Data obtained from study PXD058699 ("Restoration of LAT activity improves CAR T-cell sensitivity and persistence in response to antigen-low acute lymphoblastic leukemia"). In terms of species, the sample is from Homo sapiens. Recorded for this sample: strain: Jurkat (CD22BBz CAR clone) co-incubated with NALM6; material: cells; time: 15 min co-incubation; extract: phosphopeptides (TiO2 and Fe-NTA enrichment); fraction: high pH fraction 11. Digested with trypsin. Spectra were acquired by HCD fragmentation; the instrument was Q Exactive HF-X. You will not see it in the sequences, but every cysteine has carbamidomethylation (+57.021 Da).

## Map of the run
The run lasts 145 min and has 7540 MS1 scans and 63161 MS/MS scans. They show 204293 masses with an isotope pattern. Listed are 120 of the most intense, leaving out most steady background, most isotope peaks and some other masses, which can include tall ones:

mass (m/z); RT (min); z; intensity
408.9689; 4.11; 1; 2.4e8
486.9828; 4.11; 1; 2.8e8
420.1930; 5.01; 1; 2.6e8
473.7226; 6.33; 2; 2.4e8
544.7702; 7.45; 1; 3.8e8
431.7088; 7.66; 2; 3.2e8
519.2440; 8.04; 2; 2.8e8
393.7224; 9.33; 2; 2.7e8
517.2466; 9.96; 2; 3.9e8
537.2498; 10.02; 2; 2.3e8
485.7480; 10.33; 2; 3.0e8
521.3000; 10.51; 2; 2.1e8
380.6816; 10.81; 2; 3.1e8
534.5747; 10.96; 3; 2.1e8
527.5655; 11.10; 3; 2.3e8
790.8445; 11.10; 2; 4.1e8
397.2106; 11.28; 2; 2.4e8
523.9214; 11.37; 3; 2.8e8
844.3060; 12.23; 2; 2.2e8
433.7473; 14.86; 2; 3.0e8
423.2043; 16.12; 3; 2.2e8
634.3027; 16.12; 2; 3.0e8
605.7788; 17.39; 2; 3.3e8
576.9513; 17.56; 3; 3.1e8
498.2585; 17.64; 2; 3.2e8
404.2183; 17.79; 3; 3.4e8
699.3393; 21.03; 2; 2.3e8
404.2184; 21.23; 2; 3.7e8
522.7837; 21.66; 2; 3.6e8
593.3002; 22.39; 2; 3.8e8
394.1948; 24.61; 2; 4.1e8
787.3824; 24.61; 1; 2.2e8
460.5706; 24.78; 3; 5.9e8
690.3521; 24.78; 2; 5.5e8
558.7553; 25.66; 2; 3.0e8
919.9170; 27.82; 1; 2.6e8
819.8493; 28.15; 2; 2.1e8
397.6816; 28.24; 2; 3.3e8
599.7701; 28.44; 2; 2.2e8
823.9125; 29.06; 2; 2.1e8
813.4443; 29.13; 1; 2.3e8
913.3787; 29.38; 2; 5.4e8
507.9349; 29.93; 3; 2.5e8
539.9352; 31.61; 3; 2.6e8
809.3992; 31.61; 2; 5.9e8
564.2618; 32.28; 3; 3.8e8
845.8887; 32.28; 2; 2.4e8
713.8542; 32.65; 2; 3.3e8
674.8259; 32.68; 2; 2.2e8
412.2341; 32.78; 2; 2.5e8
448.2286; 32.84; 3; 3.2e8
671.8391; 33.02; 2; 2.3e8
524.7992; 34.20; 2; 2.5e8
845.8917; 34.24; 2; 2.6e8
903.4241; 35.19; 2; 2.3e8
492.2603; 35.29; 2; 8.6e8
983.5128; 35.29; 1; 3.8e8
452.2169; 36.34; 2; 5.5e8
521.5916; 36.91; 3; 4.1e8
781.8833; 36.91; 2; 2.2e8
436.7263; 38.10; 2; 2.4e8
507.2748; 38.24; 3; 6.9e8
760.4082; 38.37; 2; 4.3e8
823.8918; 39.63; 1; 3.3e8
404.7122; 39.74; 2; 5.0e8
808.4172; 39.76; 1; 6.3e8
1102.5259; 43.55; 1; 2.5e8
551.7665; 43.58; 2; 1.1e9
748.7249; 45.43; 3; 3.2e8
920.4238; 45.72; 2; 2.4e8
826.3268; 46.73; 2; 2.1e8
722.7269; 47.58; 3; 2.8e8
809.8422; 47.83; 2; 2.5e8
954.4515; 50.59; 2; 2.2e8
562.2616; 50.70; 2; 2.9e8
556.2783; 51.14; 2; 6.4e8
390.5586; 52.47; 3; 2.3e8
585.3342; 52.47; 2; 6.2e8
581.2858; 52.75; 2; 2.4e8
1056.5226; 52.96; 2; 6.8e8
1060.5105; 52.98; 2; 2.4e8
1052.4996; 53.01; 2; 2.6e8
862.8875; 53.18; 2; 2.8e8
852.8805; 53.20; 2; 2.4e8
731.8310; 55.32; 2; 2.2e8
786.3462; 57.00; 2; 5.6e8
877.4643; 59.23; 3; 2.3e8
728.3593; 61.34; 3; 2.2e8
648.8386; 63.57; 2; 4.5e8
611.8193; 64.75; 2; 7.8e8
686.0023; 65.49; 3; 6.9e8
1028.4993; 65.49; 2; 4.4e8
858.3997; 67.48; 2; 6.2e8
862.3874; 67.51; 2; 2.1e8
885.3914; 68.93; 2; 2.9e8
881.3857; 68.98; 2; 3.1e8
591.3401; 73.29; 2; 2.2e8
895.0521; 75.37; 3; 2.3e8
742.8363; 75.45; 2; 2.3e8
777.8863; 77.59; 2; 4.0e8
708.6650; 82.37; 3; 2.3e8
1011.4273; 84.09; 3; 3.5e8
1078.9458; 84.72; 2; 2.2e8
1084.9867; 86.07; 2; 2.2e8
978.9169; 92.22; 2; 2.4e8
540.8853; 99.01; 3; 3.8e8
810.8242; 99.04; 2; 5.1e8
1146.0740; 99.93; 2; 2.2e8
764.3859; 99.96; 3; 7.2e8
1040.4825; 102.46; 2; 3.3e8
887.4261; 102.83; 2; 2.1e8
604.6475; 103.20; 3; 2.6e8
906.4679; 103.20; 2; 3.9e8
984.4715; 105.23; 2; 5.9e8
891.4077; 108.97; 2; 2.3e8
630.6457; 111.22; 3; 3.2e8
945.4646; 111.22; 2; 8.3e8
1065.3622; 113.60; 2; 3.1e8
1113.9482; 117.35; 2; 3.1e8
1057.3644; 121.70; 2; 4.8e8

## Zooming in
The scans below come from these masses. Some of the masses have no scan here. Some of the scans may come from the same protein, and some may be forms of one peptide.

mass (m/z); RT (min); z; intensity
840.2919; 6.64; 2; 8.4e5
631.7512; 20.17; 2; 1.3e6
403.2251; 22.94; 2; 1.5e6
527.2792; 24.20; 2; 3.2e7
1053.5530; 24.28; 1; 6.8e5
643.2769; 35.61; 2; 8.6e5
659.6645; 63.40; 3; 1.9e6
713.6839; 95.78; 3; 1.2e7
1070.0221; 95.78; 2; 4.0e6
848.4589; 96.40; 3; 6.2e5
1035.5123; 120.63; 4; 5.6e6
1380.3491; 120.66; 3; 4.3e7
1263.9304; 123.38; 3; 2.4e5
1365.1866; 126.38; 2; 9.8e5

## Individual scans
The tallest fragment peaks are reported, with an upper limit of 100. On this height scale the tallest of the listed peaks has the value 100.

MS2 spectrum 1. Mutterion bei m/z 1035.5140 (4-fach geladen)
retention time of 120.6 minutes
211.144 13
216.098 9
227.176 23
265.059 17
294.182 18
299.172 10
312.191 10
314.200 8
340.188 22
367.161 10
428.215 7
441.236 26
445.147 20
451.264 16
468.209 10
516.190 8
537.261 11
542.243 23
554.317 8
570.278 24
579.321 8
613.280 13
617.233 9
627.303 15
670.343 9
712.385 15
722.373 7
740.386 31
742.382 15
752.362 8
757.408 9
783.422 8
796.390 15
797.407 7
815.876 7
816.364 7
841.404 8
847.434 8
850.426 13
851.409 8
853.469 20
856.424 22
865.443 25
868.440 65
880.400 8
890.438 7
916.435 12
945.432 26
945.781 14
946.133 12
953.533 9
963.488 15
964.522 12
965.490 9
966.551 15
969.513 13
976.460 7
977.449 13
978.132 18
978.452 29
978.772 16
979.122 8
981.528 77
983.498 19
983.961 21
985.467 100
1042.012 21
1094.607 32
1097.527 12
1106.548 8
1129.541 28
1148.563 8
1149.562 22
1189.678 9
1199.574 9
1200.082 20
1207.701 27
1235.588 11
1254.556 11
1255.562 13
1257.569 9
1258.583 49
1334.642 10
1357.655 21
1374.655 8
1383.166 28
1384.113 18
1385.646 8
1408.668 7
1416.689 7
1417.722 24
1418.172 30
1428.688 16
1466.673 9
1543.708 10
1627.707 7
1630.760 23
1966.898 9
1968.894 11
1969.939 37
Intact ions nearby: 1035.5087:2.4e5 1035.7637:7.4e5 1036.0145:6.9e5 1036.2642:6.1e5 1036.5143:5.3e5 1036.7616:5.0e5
First choice: IIPTLEEGLQLPS[Phospho]PTATSQLPLESDAVECLNYQHYK[Label:2H(4)], probability 95%
Source protein: Heterogeneous nuclear ribonucleoprotein K (HNRNPK, P61978)
Identified fragments: 211.14 internal-IP; 216.10 internal-SQ; 227.18 b2; 265.06 internal-PS[Phospho]; 294.18 internal-IPT-H2O; 299.17 internal-GLQ; 312.19 internal-IPT; 314.20 y2; 340.19 internal-PLE; 428.22 internal-EGLQ; 441.24 internal-PTLE; 451.26 y3; 570.28 internal-PTLEE; 579.32 y4; 613.28 internal-PLESDA; 627.30 internal-PTLEEG; 742.38 y5; 815.88 y13++; 853.47 b8; 856.42 y6; 880.40 y14++; 945.78 y24+++; 966.55 b9; 969.51 y7; 976.46 y16-H2O++; 978.13 y25+++; 985.47 y16++; 1042.01 y17++; 1094.61 b10; 1097.53 y18-NH3++; 1129.54 y8; 1149.56 y19++; 1189.68 b11-H2O; 1200.08 y20++; 1207.70 b11; 1235.59 y21++; 1258.58 y9; 1334.64 y23++; 1357.66 y10; 1418.17 y24++; 1428.69 y11; 1466.67 y25++; 1543.71 y12; 1630.76 y13; 1969.94 y16

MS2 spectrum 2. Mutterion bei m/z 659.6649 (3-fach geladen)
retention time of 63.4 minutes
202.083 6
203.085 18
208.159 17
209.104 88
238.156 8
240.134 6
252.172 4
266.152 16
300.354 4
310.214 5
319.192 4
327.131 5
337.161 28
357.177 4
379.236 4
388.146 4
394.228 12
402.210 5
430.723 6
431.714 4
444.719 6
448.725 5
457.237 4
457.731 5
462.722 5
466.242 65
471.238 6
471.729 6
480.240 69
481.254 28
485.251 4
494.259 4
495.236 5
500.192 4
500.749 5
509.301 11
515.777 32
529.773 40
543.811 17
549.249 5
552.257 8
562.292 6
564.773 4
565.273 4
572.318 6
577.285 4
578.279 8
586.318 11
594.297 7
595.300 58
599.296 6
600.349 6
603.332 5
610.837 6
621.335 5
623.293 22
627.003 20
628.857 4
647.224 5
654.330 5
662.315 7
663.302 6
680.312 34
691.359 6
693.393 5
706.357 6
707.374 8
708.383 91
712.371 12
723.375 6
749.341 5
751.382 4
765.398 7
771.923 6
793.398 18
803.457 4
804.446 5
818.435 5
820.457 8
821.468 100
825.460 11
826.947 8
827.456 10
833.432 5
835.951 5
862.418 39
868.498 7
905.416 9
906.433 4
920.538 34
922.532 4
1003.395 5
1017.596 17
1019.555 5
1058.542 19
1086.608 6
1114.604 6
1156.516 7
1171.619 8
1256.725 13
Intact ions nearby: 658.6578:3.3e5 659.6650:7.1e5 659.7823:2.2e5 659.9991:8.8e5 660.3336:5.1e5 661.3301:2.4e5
First choice: AHQGTGAGIS[Phospho]PVILNSGEGK[Label:2H(4)], probability 99%
Source protein: mRNA-decapping enzyme 1B (DCP1B, Q8IZD4)
Identified fragments: 202.08 internal-NS; 208.16 y2; 209.10 b2; 310.21 internal-PVI; 319.19 y3-H2O; 337.16 b3; 388.15 internal-NSGE; 394.23 y4; 431.71 b10-H3PO4++; 480.24 b11-H3PO4++; 481.25 y5; 495.24 b5; 509.30 y10++; 529.77 b12-H3PO4++; 543.81 y11-H3PO4++; 552.26 b6; 577.29 y6-H2O; 578.28 y6-NH3; 586.32 b13-H3PO4++; 595.30 y6; 600.35 y12-H3PO4++; 623.29 b7; 627.00 precursor-H3PO4+++; 628.86 y13-H3PO4++; 680.31 b8; 691.36 y7-NH3; 708.38 y7; 765.40 a9; 771.92 y17-H3PO4++; 793.40 b9; 803.46 y8-H2O; 804.45 y8-NH3; 821.47 y8; 835.95 y18-H3PO4++; 862.42 b10-H3PO4; 905.42 b19-NH3++; 920.54 y9; 1017.60 y10; 1058.54 b12-H3PO4; 1086.61 y11-H3PO4; 1156.52 b12; 1171.62 b13-H3PO4; 1256.73 y13-H3PO4

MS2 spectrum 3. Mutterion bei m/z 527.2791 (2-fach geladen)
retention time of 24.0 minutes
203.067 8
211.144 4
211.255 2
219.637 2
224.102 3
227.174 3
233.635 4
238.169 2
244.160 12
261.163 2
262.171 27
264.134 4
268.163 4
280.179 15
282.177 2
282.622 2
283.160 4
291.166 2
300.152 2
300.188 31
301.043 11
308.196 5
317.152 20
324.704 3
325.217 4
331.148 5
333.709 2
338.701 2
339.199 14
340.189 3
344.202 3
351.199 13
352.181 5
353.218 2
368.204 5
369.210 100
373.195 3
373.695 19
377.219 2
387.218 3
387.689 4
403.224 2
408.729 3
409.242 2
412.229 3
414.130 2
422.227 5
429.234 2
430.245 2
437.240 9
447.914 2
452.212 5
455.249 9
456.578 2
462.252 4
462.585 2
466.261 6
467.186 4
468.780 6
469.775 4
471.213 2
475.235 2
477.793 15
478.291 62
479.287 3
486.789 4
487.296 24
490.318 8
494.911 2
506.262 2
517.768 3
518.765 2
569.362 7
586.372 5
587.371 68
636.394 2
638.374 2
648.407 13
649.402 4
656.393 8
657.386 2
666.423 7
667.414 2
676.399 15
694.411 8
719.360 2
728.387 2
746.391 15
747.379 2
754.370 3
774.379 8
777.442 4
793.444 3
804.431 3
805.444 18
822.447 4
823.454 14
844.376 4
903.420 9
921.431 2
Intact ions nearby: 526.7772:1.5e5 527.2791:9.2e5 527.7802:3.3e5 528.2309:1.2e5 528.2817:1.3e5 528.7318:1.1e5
First choice: R[Label:13C(6)]HS[Phospho]PPIEK[Label:2H(4)], probability 99%
Source protein: mRNA-decapping enzyme 1B (DCP1B, Q8IZD4)
Identified fragments: 211.14 internal-PI; 233.64 b4-H3PO4++; 262.17 y2-H2O; 280.18 y2; 282.18 b2-H2O; 282.62 b4++; 283.16 b2-NH3; 300.19 b2; 308.20 internal-PPI; 331.15 b5++; 338.70 b6-H3PO4++; 340.19 internal-PIE; 369.21 b3-H3PO4; 387.69 b6++; 403.22 b7-H3PO4++; 437.24 internal-PPIE; 452.21 b7++; 466.26 b4-H3PO4; 467.19 b3; 478.29 precursor-H3PO4++; 490.32 y4; 518.77 precursor-NH3++; 569.36 y5-H2O; 587.37 y5; 656.39 y6-H3PO4; 676.40 b6-H3PO4; 754.37 y6; 774.38 b6; 793.44 y7-H3PO4; 805.44 b7-H3PO4; 903.42 b7

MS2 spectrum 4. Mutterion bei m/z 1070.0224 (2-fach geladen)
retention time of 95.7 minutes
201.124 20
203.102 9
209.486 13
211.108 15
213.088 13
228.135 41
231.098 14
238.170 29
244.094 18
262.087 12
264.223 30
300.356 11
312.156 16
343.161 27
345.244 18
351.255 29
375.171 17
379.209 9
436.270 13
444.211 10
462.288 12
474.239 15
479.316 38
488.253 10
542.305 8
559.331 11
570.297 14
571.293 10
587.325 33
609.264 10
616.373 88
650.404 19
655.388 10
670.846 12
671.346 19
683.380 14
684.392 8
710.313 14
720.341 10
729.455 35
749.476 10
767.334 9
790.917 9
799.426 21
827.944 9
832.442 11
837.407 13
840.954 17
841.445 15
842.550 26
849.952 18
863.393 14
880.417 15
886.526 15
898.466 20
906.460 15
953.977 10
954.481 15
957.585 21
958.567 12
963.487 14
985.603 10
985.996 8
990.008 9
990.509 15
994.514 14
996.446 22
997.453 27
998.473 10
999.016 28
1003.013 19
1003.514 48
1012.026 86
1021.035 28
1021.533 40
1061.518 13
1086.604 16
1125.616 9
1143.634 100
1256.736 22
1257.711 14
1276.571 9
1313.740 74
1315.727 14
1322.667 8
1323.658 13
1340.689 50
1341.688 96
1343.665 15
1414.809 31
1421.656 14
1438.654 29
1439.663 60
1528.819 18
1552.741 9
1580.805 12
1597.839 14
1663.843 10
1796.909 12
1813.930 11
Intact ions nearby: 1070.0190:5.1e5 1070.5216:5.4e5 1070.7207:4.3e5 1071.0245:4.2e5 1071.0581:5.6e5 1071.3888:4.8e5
First choice: VQDTS[Phospho]NTGLGEDIIHQLSK[Label:2H(4)], probability 98%
Source protein: WD repeat-containing protein 75 (WDR75, Q8IWA0)
Identified fragments: 211.11 b2-NH3; 228.14 b2; 238.17 y2; 343.16 b3; 351.26 y3; 379.21 internal-IHQ; 444.21 b4; 462.29 y4-NH3; 479.32 y4; 616.37 y5; 729.46 y6; 799.43 y15-H3PO4++; 842.55 y7; 849.95 y16-H3PO4++; 957.59 y8; 1021.04 precursor-H3PO4++; 1021.53 precursor-H3PO4++ 13C; 1061.52 precursor-NH3++; 1086.60 y9; 1125.62 y10-H2O; 1143.63 y10; 1256.74 y11; 1313.74 y12; 1414.81 y13; 1528.82 y14; 1597.84 y15-H3PO4; 1813.93 y17-H3PO4

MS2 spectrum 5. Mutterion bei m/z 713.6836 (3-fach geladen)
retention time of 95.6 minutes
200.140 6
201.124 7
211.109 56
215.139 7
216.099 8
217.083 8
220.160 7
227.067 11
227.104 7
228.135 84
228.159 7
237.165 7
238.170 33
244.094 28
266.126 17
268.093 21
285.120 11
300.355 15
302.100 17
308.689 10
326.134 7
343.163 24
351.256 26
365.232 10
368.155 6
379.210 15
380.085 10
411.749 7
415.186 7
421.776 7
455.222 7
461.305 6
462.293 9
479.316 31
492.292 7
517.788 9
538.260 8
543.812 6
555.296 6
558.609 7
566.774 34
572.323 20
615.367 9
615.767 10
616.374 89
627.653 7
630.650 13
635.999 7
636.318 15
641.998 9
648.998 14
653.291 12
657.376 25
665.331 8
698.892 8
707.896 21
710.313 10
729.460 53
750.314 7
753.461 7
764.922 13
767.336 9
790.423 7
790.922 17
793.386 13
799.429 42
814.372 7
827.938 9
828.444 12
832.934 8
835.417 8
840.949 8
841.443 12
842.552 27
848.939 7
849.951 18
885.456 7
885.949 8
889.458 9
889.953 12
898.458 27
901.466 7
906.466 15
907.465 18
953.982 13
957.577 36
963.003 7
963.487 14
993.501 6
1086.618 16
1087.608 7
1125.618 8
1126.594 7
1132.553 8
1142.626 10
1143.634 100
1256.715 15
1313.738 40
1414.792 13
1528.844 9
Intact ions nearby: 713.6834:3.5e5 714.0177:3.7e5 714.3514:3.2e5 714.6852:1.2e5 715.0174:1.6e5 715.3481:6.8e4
The same neutral mass as scan 4, in a different charge state and at about the same time. The peaks in common include scan 4's y7, y8, y9, y10, y11, y12, y13 and y14.
First choice: VQDTS[Phospho]NTGLGEDIIHQLSK[Label:2H(4)], probability 85% / VQDT[Phospho]SNTGLGEDIIHQLSK[Label:2H(4)], probability 10%
Localization is not certain.
Source protein: WD repeat-containing protein 75 (WDR75, Q8IWA0)
Identified fragments (top candidate): 200.14 a2; 201.12 internal-LS; 211.11 b2-NH3; 216.10 internal-NT; 217.08 internal-DT; 220.16 y2-H2O; 228.14 b2; 238.17 y2; 244.09 internal-QD; 266.13 internal-HQ; 302.10 internal-GED; 308.69 y5++; 326.13 b3-NH3; 343.16 b3; 351.26 y3; 365.23 y6++; 379.21 internal-IHQ; 415.19 internal-LGED; 421.78 y7++; 461.31 y4-H2O; 462.29 y4-NH3; 479.32 y4; 492.29 internal-IIHQ; 543.81 y9++; 572.32 y10++; 616.37 y5; 657.38 y12++; 698.89 y13-H2O++; 707.90 y13++; 729.46 y6; 764.92 y14++; 799.43 y15-H3PO4++; 842.55 y7; 849.95 y16-H3PO4++; 889.95 y16-H2O++; 907.47 y17-H3PO4++; 957.58 y8; 1086.62 y9; 1125.62 y10-H2O; 1126.59 y10-NH3; 1143.63 y10; 1256.72 y11; 1313.74 y12; 1414.79 y13; 1528.84 y14

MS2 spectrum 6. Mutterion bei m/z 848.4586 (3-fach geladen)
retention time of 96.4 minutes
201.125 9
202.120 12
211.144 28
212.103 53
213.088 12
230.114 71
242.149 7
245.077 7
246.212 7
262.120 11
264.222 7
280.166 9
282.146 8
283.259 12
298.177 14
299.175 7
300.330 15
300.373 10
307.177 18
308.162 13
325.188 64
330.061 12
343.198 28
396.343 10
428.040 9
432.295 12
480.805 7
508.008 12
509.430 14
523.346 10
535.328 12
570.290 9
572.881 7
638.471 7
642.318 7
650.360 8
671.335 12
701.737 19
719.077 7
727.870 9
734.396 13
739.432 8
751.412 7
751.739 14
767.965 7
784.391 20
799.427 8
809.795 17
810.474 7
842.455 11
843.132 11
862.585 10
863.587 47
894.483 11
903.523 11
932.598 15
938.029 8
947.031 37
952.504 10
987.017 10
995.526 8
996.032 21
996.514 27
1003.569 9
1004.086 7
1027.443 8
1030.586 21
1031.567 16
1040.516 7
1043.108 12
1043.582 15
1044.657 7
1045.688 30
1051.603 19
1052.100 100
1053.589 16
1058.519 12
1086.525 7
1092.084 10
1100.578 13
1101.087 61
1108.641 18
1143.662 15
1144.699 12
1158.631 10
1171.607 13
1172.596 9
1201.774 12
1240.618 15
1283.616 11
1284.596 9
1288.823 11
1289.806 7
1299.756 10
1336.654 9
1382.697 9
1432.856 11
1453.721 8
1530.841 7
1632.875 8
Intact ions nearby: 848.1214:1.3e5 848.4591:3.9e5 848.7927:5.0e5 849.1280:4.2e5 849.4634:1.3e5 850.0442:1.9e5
First choice: QTLPISGSQTGSSGVIS[Phospho]PQELLK[Label:2H(4)]K[Label:2H(4)], probability 99%
Source protein: mRNA-decapping enzyme 1B (DCP1B, Q8IZD4)
Identified fragments: 201.13 internal-IS; 202.12 a2; 211.14 internal-LP; 212.10 b2-H2O; 213.09 b2-NH3; 230.11 b2; 246.21 internal-LK[Label:2H(4)]; 280.17 internal-PIS-H2O; 283.26 y2; 298.18 internal-PIS; 325.19 b3-H2O; 343.20 b3; 396.34 y3; 432.30 y7++; 509.43 y4; 523.35 y9-H3PO4++; 535.33 b5-H2O; 570.29 internal-PISGSQ; 572.88 y10-H3PO4++; 638.47 y5; 734.40 y21+++; 842.46 precursor-H2O+++; 863.59 y7; 903.52 y18-H3PO4++; 932.60 y8-H3PO4; 947.03 y19-H3PO4++; 952.50 y18++; 987.02 y19-H2O++; 995.53 b10-H2O; 1003.57 y20-H3PO4++; 1030.59 y8; 1045.69 y9-H3PO4; 1052.10 y21-H3PO4++; 1092.08 y21-H2O++; 1101.09 y21++; 1108.64 y22-H3PO4++; 1143.66 y9; 1201.77 y11-H3PO4; 1283.62 b14-H2O; 1288.82 y12-H3PO4; 1299.76 y11; 1382.70 b15-H2O; 1432.86 y14-H3PO4; 1530.84 y14

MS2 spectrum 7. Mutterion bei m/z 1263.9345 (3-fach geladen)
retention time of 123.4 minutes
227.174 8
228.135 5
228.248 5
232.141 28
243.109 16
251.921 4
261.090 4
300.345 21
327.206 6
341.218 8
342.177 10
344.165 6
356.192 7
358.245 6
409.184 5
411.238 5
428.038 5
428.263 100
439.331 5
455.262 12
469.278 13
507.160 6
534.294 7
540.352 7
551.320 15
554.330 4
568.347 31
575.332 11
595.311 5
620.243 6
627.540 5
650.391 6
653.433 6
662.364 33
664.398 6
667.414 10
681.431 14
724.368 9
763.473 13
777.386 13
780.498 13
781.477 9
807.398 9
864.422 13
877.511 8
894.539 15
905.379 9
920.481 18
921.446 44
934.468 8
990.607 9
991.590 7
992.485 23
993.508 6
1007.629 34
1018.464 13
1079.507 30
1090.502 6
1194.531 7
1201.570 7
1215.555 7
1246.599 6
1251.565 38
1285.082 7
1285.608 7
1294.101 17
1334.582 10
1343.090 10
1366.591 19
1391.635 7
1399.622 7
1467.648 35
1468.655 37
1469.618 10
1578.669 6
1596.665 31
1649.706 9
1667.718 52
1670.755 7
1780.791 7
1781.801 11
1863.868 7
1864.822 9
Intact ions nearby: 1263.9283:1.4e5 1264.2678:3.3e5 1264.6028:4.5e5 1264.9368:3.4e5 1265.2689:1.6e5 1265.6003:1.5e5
First choice: LLNQVLVNLPTS[Phospho]IS[Phospho]QQTIAETDGDSAGSDSFPVGR, probability 45% / LLNQVLVNLPT[Phospho]S[Phospho]ISQQTIAETDGDSAGSDSFPVGR, probability 25% / LLNQVLVNLPT[Phospho]SIS[Phospho]QQTIAETDGDSAGSDSFPVGR, probability 25%
Localization is not certain.
Source protein: Protein SLC31A2 (SLC31A2, O15432)
Identified fragments (top candidate): 227.17 b2; 228.14 internal-LN; 232.14 y2; 243.11 internal-NQ; 327.21 internal-LVN; 341.22 b3; 342.18 internal-NQV; 356.19 internal-LNQ; 411.24 y4-NH3; 428.26 y4; 455.26 internal-LNQV; 469.28 b4; 540.35 a5; 551.32 b5-NH3; 568.35 b5; 575.33 y5; 653.43 a6; 662.36 y6; 664.40 b6-NH3; 681.43 b6; 763.47 b7-NH3; 777.39 y7; 780.50 b7; 864.42 y8; 877.51 b8-NH3; 894.54 b8; 921.45 y9; 990.61 b9-NH3; 992.49 y10; 1007.63 b9; 1079.51 y11; 1194.53 y12; 1251.57 y13; 1343.09 y26-H3PO4++; 1366.59 y14; 1399.62 y27-H3PO4++; 1467.65 y15; 1468.66 y15 13C; 1578.67 y16-H2O; 1596.67 y16; 1649.71 y17-H2O; 1667.72 y17; 1780.79 y18; 1781.80 y18 13C; 1864.82 y19-NH3

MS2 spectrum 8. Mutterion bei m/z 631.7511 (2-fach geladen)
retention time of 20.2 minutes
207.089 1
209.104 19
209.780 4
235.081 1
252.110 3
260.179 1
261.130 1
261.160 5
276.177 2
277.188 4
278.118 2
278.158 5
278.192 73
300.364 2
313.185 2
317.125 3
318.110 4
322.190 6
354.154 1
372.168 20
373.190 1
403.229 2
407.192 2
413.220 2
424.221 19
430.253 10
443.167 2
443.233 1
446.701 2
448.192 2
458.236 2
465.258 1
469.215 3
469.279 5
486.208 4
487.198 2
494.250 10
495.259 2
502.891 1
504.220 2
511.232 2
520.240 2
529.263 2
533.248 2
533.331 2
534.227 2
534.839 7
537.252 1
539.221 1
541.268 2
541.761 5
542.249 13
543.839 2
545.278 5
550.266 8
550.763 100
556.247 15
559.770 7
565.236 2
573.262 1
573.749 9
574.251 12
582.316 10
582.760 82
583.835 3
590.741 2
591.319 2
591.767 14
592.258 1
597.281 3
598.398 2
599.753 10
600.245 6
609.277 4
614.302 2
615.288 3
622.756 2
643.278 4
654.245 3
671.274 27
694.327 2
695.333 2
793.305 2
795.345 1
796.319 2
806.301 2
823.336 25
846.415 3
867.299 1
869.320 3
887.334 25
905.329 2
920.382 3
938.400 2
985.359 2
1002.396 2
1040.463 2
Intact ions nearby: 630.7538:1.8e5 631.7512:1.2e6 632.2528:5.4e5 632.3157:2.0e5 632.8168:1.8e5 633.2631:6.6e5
First choice: R[Label:13C(6)]DYDDM[Oxidation]S[Phospho]PR[Label:13C(6)], probability 99%
Source protein: Heterogeneous nuclear ribonucleoprotein K (HNRNPK, P61978)
Identified fragments: 261.13 b2-NH3; 278.16 b2; 278.19 y2; 413.22 a3; 494.25 y4-H3PO4; 539.22 b4-NH3; 556.25 b4; 582.76 precursor-H3PO4++; 599.75 precursor-CH4SO++; 609.28 y5-H3PO4; 643.28 a5; 654.25 b5-NH3; 671.27 b5; 887.33 b7-H3PO4; 1002.40 y8-H3PO4

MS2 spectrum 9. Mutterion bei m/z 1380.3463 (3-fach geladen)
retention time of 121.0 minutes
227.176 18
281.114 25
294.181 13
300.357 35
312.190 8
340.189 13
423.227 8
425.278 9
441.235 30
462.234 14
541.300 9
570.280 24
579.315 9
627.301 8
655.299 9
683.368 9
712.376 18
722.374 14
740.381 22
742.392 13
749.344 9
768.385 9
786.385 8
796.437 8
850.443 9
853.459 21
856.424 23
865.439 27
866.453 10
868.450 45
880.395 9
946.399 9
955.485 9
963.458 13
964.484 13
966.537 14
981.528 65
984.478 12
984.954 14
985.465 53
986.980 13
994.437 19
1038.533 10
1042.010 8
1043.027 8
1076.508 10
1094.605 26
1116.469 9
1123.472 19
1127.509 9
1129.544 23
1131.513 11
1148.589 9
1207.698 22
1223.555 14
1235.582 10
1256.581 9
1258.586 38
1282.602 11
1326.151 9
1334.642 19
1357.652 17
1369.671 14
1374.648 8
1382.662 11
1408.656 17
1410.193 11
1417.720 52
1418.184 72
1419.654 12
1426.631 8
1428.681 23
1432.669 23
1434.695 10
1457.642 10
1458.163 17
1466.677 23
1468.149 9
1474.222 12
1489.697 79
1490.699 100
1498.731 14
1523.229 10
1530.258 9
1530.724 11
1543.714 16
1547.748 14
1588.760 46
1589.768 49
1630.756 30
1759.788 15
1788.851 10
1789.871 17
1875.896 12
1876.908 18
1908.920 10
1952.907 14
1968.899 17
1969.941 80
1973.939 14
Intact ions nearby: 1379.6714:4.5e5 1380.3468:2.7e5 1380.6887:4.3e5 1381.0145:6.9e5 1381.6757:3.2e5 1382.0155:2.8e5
Same neutral mass as scan 1, at another charge and at about the same time. The peaks in common include scan 1's y13, y14++, y16, y16++, y17++, y21++, y23++ and y25++.
First choice: IIPTLEEGLQLPS[Phospho]PTATSQLPLESDAVECLNYQHYK[Label:2H(4)], probability 95%
Source protein: Heterogeneous nuclear ribonucleoprotein K (HNRNPK, P61978)
Identified fragments: 227.18 b2; 294.18 internal-IPT-H2O; 312.19 internal-IPT; 340.19 internal-PLE; 425.28 b4; 441.24 internal-PTLE; 570.28 internal-PTLEE; 579.32 y4; 627.30 internal-PTLEEG; 742.39 y5; 796.44 b7; 853.46 b8; 856.42 y6; 880.40 y14++; 966.54 b9; 985.47 y16++; 1042.01 y17++; 1094.61 b10; 1129.54 y8; 1207.70 b11; 1235.58 y21++; 1258.59 y9; 1326.15 y23-NH3++; 1334.64 y23++; 1357.65 y10; 1374.65 precursor-NH3+++; 1428.68 y11; 1457.64 y25-H2O++; 1458.16 y25-NH3++; 1466.68 y25++; 1474.22 y26-H3PO4++; 1523.23 y26++; 1543.71 y12; 1630.76 y13; 1759.79 y14; 1952.91 y16-NH3; 1969.94 y16

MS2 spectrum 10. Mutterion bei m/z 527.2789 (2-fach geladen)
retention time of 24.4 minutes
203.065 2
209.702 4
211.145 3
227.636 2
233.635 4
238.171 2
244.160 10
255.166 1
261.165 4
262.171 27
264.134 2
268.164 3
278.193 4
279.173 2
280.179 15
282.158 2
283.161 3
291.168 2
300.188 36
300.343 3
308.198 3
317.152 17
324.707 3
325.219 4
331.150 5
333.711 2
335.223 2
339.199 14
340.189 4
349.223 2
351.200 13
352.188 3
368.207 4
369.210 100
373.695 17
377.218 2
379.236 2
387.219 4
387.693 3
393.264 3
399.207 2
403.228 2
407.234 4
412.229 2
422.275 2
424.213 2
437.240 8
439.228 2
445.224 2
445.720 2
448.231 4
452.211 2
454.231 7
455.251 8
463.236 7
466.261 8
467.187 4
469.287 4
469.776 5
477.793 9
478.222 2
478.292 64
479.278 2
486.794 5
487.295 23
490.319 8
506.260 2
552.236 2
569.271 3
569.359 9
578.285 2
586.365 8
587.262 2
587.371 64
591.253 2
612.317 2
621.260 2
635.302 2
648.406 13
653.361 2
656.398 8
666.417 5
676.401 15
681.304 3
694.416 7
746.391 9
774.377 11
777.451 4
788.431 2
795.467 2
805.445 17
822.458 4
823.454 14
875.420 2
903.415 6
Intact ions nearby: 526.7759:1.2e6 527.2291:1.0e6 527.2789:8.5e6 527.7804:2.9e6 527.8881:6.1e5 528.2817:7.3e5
Same precursor as scan 3 and at about the same time. Recurring here: that scan's b5++, b6, b6++, b7, b7++, y2, y4 and y5.
First choice: R[Label:13C(6)]HS[Phospho]PPIEK[Label:2H(4)], probability 99%
Source protein: mRNA-decapping enzyme 1B (DCP1B, Q8IZD4)
Identified fragments: 211.15 internal-PI; 233.64 b4-H3PO4++; 262.17 y2-H2O; 280.18 y2; 282.16 b5-H3PO4++; 283.16 b2-NH3; 300.19 b2; 308.20 internal-PPI; 331.15 b5++; 340.19 internal-PIE; 369.21 b3-H3PO4; 387.69 b6++; 393.26 y3; 403.23 b7-H3PO4++; 437.24 internal-PPIE; 452.21 b7++; 466.26 b4-H3PO4; 467.19 b3; 478.29 precursor-H3PO4++; 490.32 y4; 569.36 y5-H2O; 587.37 y5; 656.40 y6-H3PO4; 676.40 b6-H3PO4; 774.38 b6; 805.45 b7-H3PO4; 875.42 a7; 903.42 b7

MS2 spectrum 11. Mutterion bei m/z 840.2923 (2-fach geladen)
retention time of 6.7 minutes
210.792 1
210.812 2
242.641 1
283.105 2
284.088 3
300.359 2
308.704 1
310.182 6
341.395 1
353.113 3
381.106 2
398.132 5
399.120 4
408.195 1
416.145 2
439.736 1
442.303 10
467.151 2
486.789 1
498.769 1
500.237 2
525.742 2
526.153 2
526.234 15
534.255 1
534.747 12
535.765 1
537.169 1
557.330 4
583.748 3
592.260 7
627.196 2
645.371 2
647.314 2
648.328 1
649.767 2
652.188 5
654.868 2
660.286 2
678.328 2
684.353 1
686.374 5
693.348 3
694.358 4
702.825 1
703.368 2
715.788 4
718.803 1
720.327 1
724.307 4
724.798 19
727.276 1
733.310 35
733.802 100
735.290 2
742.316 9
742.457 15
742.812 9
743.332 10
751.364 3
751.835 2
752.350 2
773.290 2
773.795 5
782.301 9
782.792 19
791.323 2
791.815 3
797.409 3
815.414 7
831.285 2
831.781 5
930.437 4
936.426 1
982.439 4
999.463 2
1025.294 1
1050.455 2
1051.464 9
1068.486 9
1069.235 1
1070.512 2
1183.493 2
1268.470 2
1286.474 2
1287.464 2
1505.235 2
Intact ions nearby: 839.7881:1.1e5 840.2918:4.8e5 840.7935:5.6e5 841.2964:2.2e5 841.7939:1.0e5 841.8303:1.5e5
First choice: QGDDS[Phospho]S[Phospho]DEEDK[Label:2H(4)]ER[Label:13C(6)], probability 90%
Source protein: Syntaxin-4 (STX4, Q12846)
Identified fragments: 283.11 b3-H2O; 284.09 b3-NH3; 310.18 y2; 398.13 b4-H2O; 399.12 b4-NH3; 416.15 b4; 442.30 y3; 500.24 y8-H3PO4++; 557.33 y4; 686.37 y5; 727.28 y12-H3PO4++; 797.41 y6-H2O; 815.41 y6; 831.29 precursor-H2O++; 831.78 precursor-NH3++; 930.44 y7; 999.46 y8-H3PO4

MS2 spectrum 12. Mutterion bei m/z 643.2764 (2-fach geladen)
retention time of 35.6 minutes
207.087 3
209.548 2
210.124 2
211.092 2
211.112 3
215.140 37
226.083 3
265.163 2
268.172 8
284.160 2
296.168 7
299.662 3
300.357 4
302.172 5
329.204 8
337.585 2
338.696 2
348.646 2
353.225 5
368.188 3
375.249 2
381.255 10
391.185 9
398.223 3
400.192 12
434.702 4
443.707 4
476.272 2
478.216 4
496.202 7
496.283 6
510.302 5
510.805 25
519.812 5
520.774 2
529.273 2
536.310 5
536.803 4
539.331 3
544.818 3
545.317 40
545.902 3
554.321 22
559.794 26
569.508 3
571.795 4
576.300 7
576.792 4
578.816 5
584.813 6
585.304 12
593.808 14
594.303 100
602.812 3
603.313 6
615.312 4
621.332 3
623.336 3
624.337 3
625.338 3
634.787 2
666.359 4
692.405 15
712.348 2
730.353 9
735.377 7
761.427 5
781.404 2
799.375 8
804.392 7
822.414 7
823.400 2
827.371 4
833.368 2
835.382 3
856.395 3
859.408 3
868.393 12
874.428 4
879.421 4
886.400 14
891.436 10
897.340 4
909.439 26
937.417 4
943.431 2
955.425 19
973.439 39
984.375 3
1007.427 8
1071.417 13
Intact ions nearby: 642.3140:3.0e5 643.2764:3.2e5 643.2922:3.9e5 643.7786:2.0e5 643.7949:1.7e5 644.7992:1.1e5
First choice: TLSSS[Phospho]SM[Oxidation]DLSR[Label:13C(6)], probability 95%
Source protein: Kinesin light chain 2 (KLC2, Q9H0B6)
Identified fragments: 215.14 b2; 268.17 y2; 284.16 b3-H2O; 302.17 b3; 381.26 y3; 400.19 y7-H3PO4++; 443.71 y8-H3PO4++; 496.28 y4; 712.35 y6-H2O; 730.35 y6; 799.38 y7-H3PO4; 886.40 y8-H3PO4; 897.34 y7; 973.44 y9-H3PO4; 984.38 y8; 1007.43 b10-H3PO4; 1071.42 y9

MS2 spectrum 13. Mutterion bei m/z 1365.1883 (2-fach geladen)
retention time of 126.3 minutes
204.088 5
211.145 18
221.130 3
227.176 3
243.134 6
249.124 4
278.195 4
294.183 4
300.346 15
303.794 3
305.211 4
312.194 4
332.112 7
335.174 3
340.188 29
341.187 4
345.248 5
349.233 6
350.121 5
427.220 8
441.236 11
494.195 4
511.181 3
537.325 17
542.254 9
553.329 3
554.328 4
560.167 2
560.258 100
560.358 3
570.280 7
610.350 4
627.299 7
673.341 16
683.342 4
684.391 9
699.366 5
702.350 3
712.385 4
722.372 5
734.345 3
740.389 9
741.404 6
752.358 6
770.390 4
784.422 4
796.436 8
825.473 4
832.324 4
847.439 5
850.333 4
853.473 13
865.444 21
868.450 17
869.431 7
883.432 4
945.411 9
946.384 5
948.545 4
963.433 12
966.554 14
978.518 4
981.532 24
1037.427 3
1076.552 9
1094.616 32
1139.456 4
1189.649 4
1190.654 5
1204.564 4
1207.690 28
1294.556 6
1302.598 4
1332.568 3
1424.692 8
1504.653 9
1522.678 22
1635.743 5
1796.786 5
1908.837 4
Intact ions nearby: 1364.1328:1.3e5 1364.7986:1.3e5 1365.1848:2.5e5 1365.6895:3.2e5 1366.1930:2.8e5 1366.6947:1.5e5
First choice: IIPTLEEGLQLPS[Phospho]PTATSQLPLESD, probability 35% / IIPTLEEGLQLPSPTATS[Phospho]QLPLESD, probability 25% / IIPTLEEGLQLPSPTAT[Phospho]SQLPLESD, probability 20% / IIPTLEEGLQLPSPT[Phospho]ATSQLPLESD, probability 5%
Localization is not certain.
Source protein: Heterogeneous nuclear ribonucleoprotein K (HNRNPK, P61978)
Identified fragments (top candidate): 211.15 internal-IP; 227.18 b2; 243.13 internal-LE; 294.18 internal-IPT-H2O; 312.19 internal-IPT; 332.11 y3-H2O; 340.19 internal-PLE; 350.12 y3; 427.22 internal-PLES; 441.24 internal-PTLE; 542.25 y5-H2O; 560.26 y5; 570.28 internal-PTLEE; 627.30 internal-PTLEEG; 673.34 y6; 796.44 b7; 825.47 a8; 853.47 b8; 948.55 b9-H2O; 966.55 b9; 1094.62 b10; 1190.65 b11-NH3; 1207.69 b11; 1424.69 y14-H3PO4; 1504.65 y14-H2O; 1522.68 y14; 1635.74 y15

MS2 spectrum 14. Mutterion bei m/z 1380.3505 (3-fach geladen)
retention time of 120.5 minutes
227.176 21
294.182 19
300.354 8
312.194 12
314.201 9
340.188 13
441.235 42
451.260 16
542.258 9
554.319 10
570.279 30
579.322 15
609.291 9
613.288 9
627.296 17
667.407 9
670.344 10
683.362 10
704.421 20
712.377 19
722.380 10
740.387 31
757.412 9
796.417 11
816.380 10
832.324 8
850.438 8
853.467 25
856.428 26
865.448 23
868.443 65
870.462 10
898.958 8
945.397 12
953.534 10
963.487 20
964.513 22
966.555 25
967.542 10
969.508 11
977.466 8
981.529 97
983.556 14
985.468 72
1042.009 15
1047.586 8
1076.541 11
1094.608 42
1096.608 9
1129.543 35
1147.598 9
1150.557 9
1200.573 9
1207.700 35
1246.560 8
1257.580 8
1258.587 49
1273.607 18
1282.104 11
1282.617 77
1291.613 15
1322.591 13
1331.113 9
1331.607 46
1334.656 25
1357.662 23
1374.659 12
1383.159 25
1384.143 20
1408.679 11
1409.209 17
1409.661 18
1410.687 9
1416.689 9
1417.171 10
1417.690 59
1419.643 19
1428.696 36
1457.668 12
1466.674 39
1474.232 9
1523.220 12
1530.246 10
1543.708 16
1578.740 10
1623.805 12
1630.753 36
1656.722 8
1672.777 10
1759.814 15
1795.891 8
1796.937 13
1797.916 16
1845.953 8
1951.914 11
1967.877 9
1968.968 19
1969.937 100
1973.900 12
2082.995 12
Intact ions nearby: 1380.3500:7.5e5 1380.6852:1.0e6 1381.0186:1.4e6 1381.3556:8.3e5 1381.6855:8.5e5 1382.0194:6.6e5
Same neutral mass as scan 1, in a different charge state and at about the same time. The peaks in common include that scan's y11, y12, y13, y16, y16++, y17++, y23++ and y25++.
First choice: IIPTLEEGLQLPS[Phospho]PTATSQLPLESDAVECLNYQHYK[Label:2H(4)], probability 95%
Source protein: Heterogeneous nuclear ribonucleoprotein K (HNRNPK, P61978)
Identified fragments: 227.18 b2; 294.18 internal-IPT-H2O; 312.19 internal-IPT; 314.20 y2; 340.19 internal-PLE; 441.24 internal-PTLE; 451.26 y3; 570.28 internal-PTLEE; 579.32 y4; 613.29 internal-PLESDA; 627.30 internal-PTLEEG; 667.41 b6; 853.47 b8; 856.43 y6; 966.56 b9; 969.51 y7; 985.47 y16++; 1042.01 y17++; 1094.61 b10; 1129.54 y8; 1207.70 b11; 1258.59 y9; 1334.66 y23++; 1357.66 y10; 1374.66 precursor-NH3+++; 1409.66 y24-NH3++; 1410.69 y11-H2O; 1417.69 y25-H3PO4++; 1428.70 y11; 1457.67 y25-H2O++; 1466.67 y25++; 1474.23 y26-H3PO4++; 1523.22 y26++; 1543.71 y12; 1578.74 y27-NH3++; 1630.75 y13; 1759.81 y14; 1951.91 y16-H2O; 1969.94 y16; 2083.00 y17

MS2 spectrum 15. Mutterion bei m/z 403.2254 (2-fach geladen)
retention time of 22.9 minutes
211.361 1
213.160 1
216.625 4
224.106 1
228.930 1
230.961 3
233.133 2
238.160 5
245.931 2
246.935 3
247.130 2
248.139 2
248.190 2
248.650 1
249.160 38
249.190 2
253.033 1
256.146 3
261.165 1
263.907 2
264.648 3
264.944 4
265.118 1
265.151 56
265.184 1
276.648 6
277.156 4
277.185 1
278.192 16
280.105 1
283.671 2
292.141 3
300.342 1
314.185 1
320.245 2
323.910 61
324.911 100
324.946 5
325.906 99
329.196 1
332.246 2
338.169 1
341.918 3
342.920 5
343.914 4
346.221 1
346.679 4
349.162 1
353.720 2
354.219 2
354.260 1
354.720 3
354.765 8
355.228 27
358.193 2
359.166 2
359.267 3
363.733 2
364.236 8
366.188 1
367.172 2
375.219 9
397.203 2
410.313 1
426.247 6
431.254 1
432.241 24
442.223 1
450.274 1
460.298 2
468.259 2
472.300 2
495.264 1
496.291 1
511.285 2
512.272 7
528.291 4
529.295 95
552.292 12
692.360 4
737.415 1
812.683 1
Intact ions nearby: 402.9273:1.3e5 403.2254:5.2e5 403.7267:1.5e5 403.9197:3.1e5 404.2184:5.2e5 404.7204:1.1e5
First choice: IYPGHGR[Label:13C(6)], probability 98%
Source protein: Large ribosomal subunit protein eL24 (RPL24, P83731)
Identified fragments: 216.63 y4++; 238.16 y2; 249.16 a2; 265.15 y5++; 277.16 b2; 292.14 internal-PGH; 338.17 y6-NH3++; 346.68 y6++; 349.16 internal-PGHG; 358.19 y3-NH3; 375.22 y3; 432.24 y4; 512.27 y5-NH3; 529.30 y5; 692.36 y6

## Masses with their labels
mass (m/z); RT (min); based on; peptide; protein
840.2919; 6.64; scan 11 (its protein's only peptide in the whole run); QGDDS[Phospho]S[Phospho]DEEDK[Label:2H(4)]ER[Label:13C(6)]; STX4 (rests on one peptide)
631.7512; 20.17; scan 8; R[Label:13C(6)]DYDDM[Oxidation]S[Phospho]PR[Label:13C(6)]; HNRNPK
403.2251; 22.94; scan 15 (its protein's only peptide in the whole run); IYPGHGR[Label:13C(6)]; RPL24 (rests on one peptide)
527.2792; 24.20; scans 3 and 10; R[Label:13C(6)]HS[Phospho]PPIEK[Label:2H(4)]; DCP1B
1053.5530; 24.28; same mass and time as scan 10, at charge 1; R[Label:13C(6)]HS[Phospho]PPIEK[Label:2H(4)]; DCP1B
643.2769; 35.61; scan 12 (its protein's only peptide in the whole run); TLSSS[Phospho]SM[Oxidation]DLSR[Label:13C(6)]; KLC2 (rests on one peptide)
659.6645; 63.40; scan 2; AHQGTGAGIS[Phospho]PVILNSGEGK[Label:2H(4)]; DCP1B
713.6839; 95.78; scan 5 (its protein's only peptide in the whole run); VQDTS[Phospho]NTGLGEDIIHQLSK[Label:2H(4)] (site uncertain); WDR75 (rests on one peptide)
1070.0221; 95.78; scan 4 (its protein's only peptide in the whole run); VQDTS[Phospho]NTGLGEDIIHQLSK[Label:2H(4)]; WDR75 (rests on one peptide)
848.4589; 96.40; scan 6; QTLPISGSQTGSSGVIS[Phospho]PQELLK[Label:2H(4)]K[Label:2H(4)]; DCP1B
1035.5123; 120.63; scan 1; IIPTLEEGLQLPS[Phospho]PTATSQLPLESDAVECLNYQHYK[Label:2H(4)]; HNRNPK
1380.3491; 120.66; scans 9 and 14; IIPTLEEGLQLPS[Phospho]PTATSQLPLESDAVECLNYQHYK[Label:2H(4)]; HNRNPK
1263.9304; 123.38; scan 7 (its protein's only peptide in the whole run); LLNQVLVNLPTS[Phospho]IS[Phospho]QQTIAETDGDSAGSDSFPVGR (site uncertain); SLC31A2 (rests on one peptide)
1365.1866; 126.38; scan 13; IIPTLEEGLQLPS[Phospho]PTATSQLPLESD (site uncertain); HNRNPK

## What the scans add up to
- Scans 1, 8, 9, 13 and 14: 3 peptides of Heterogeneous nuclear ribonucleoprotein K (HNRNPK, P61978). These scans cover residues 104-139 and 278-286 of its 463 residues.
- Scans 2, 3, 6 and 10: 3 peptides of mRNA-decapping enzyme 1B (DCP1B, Q8IZD4). These scans cover residues 138-157, 281-288 and 432-455 of its 617 residues.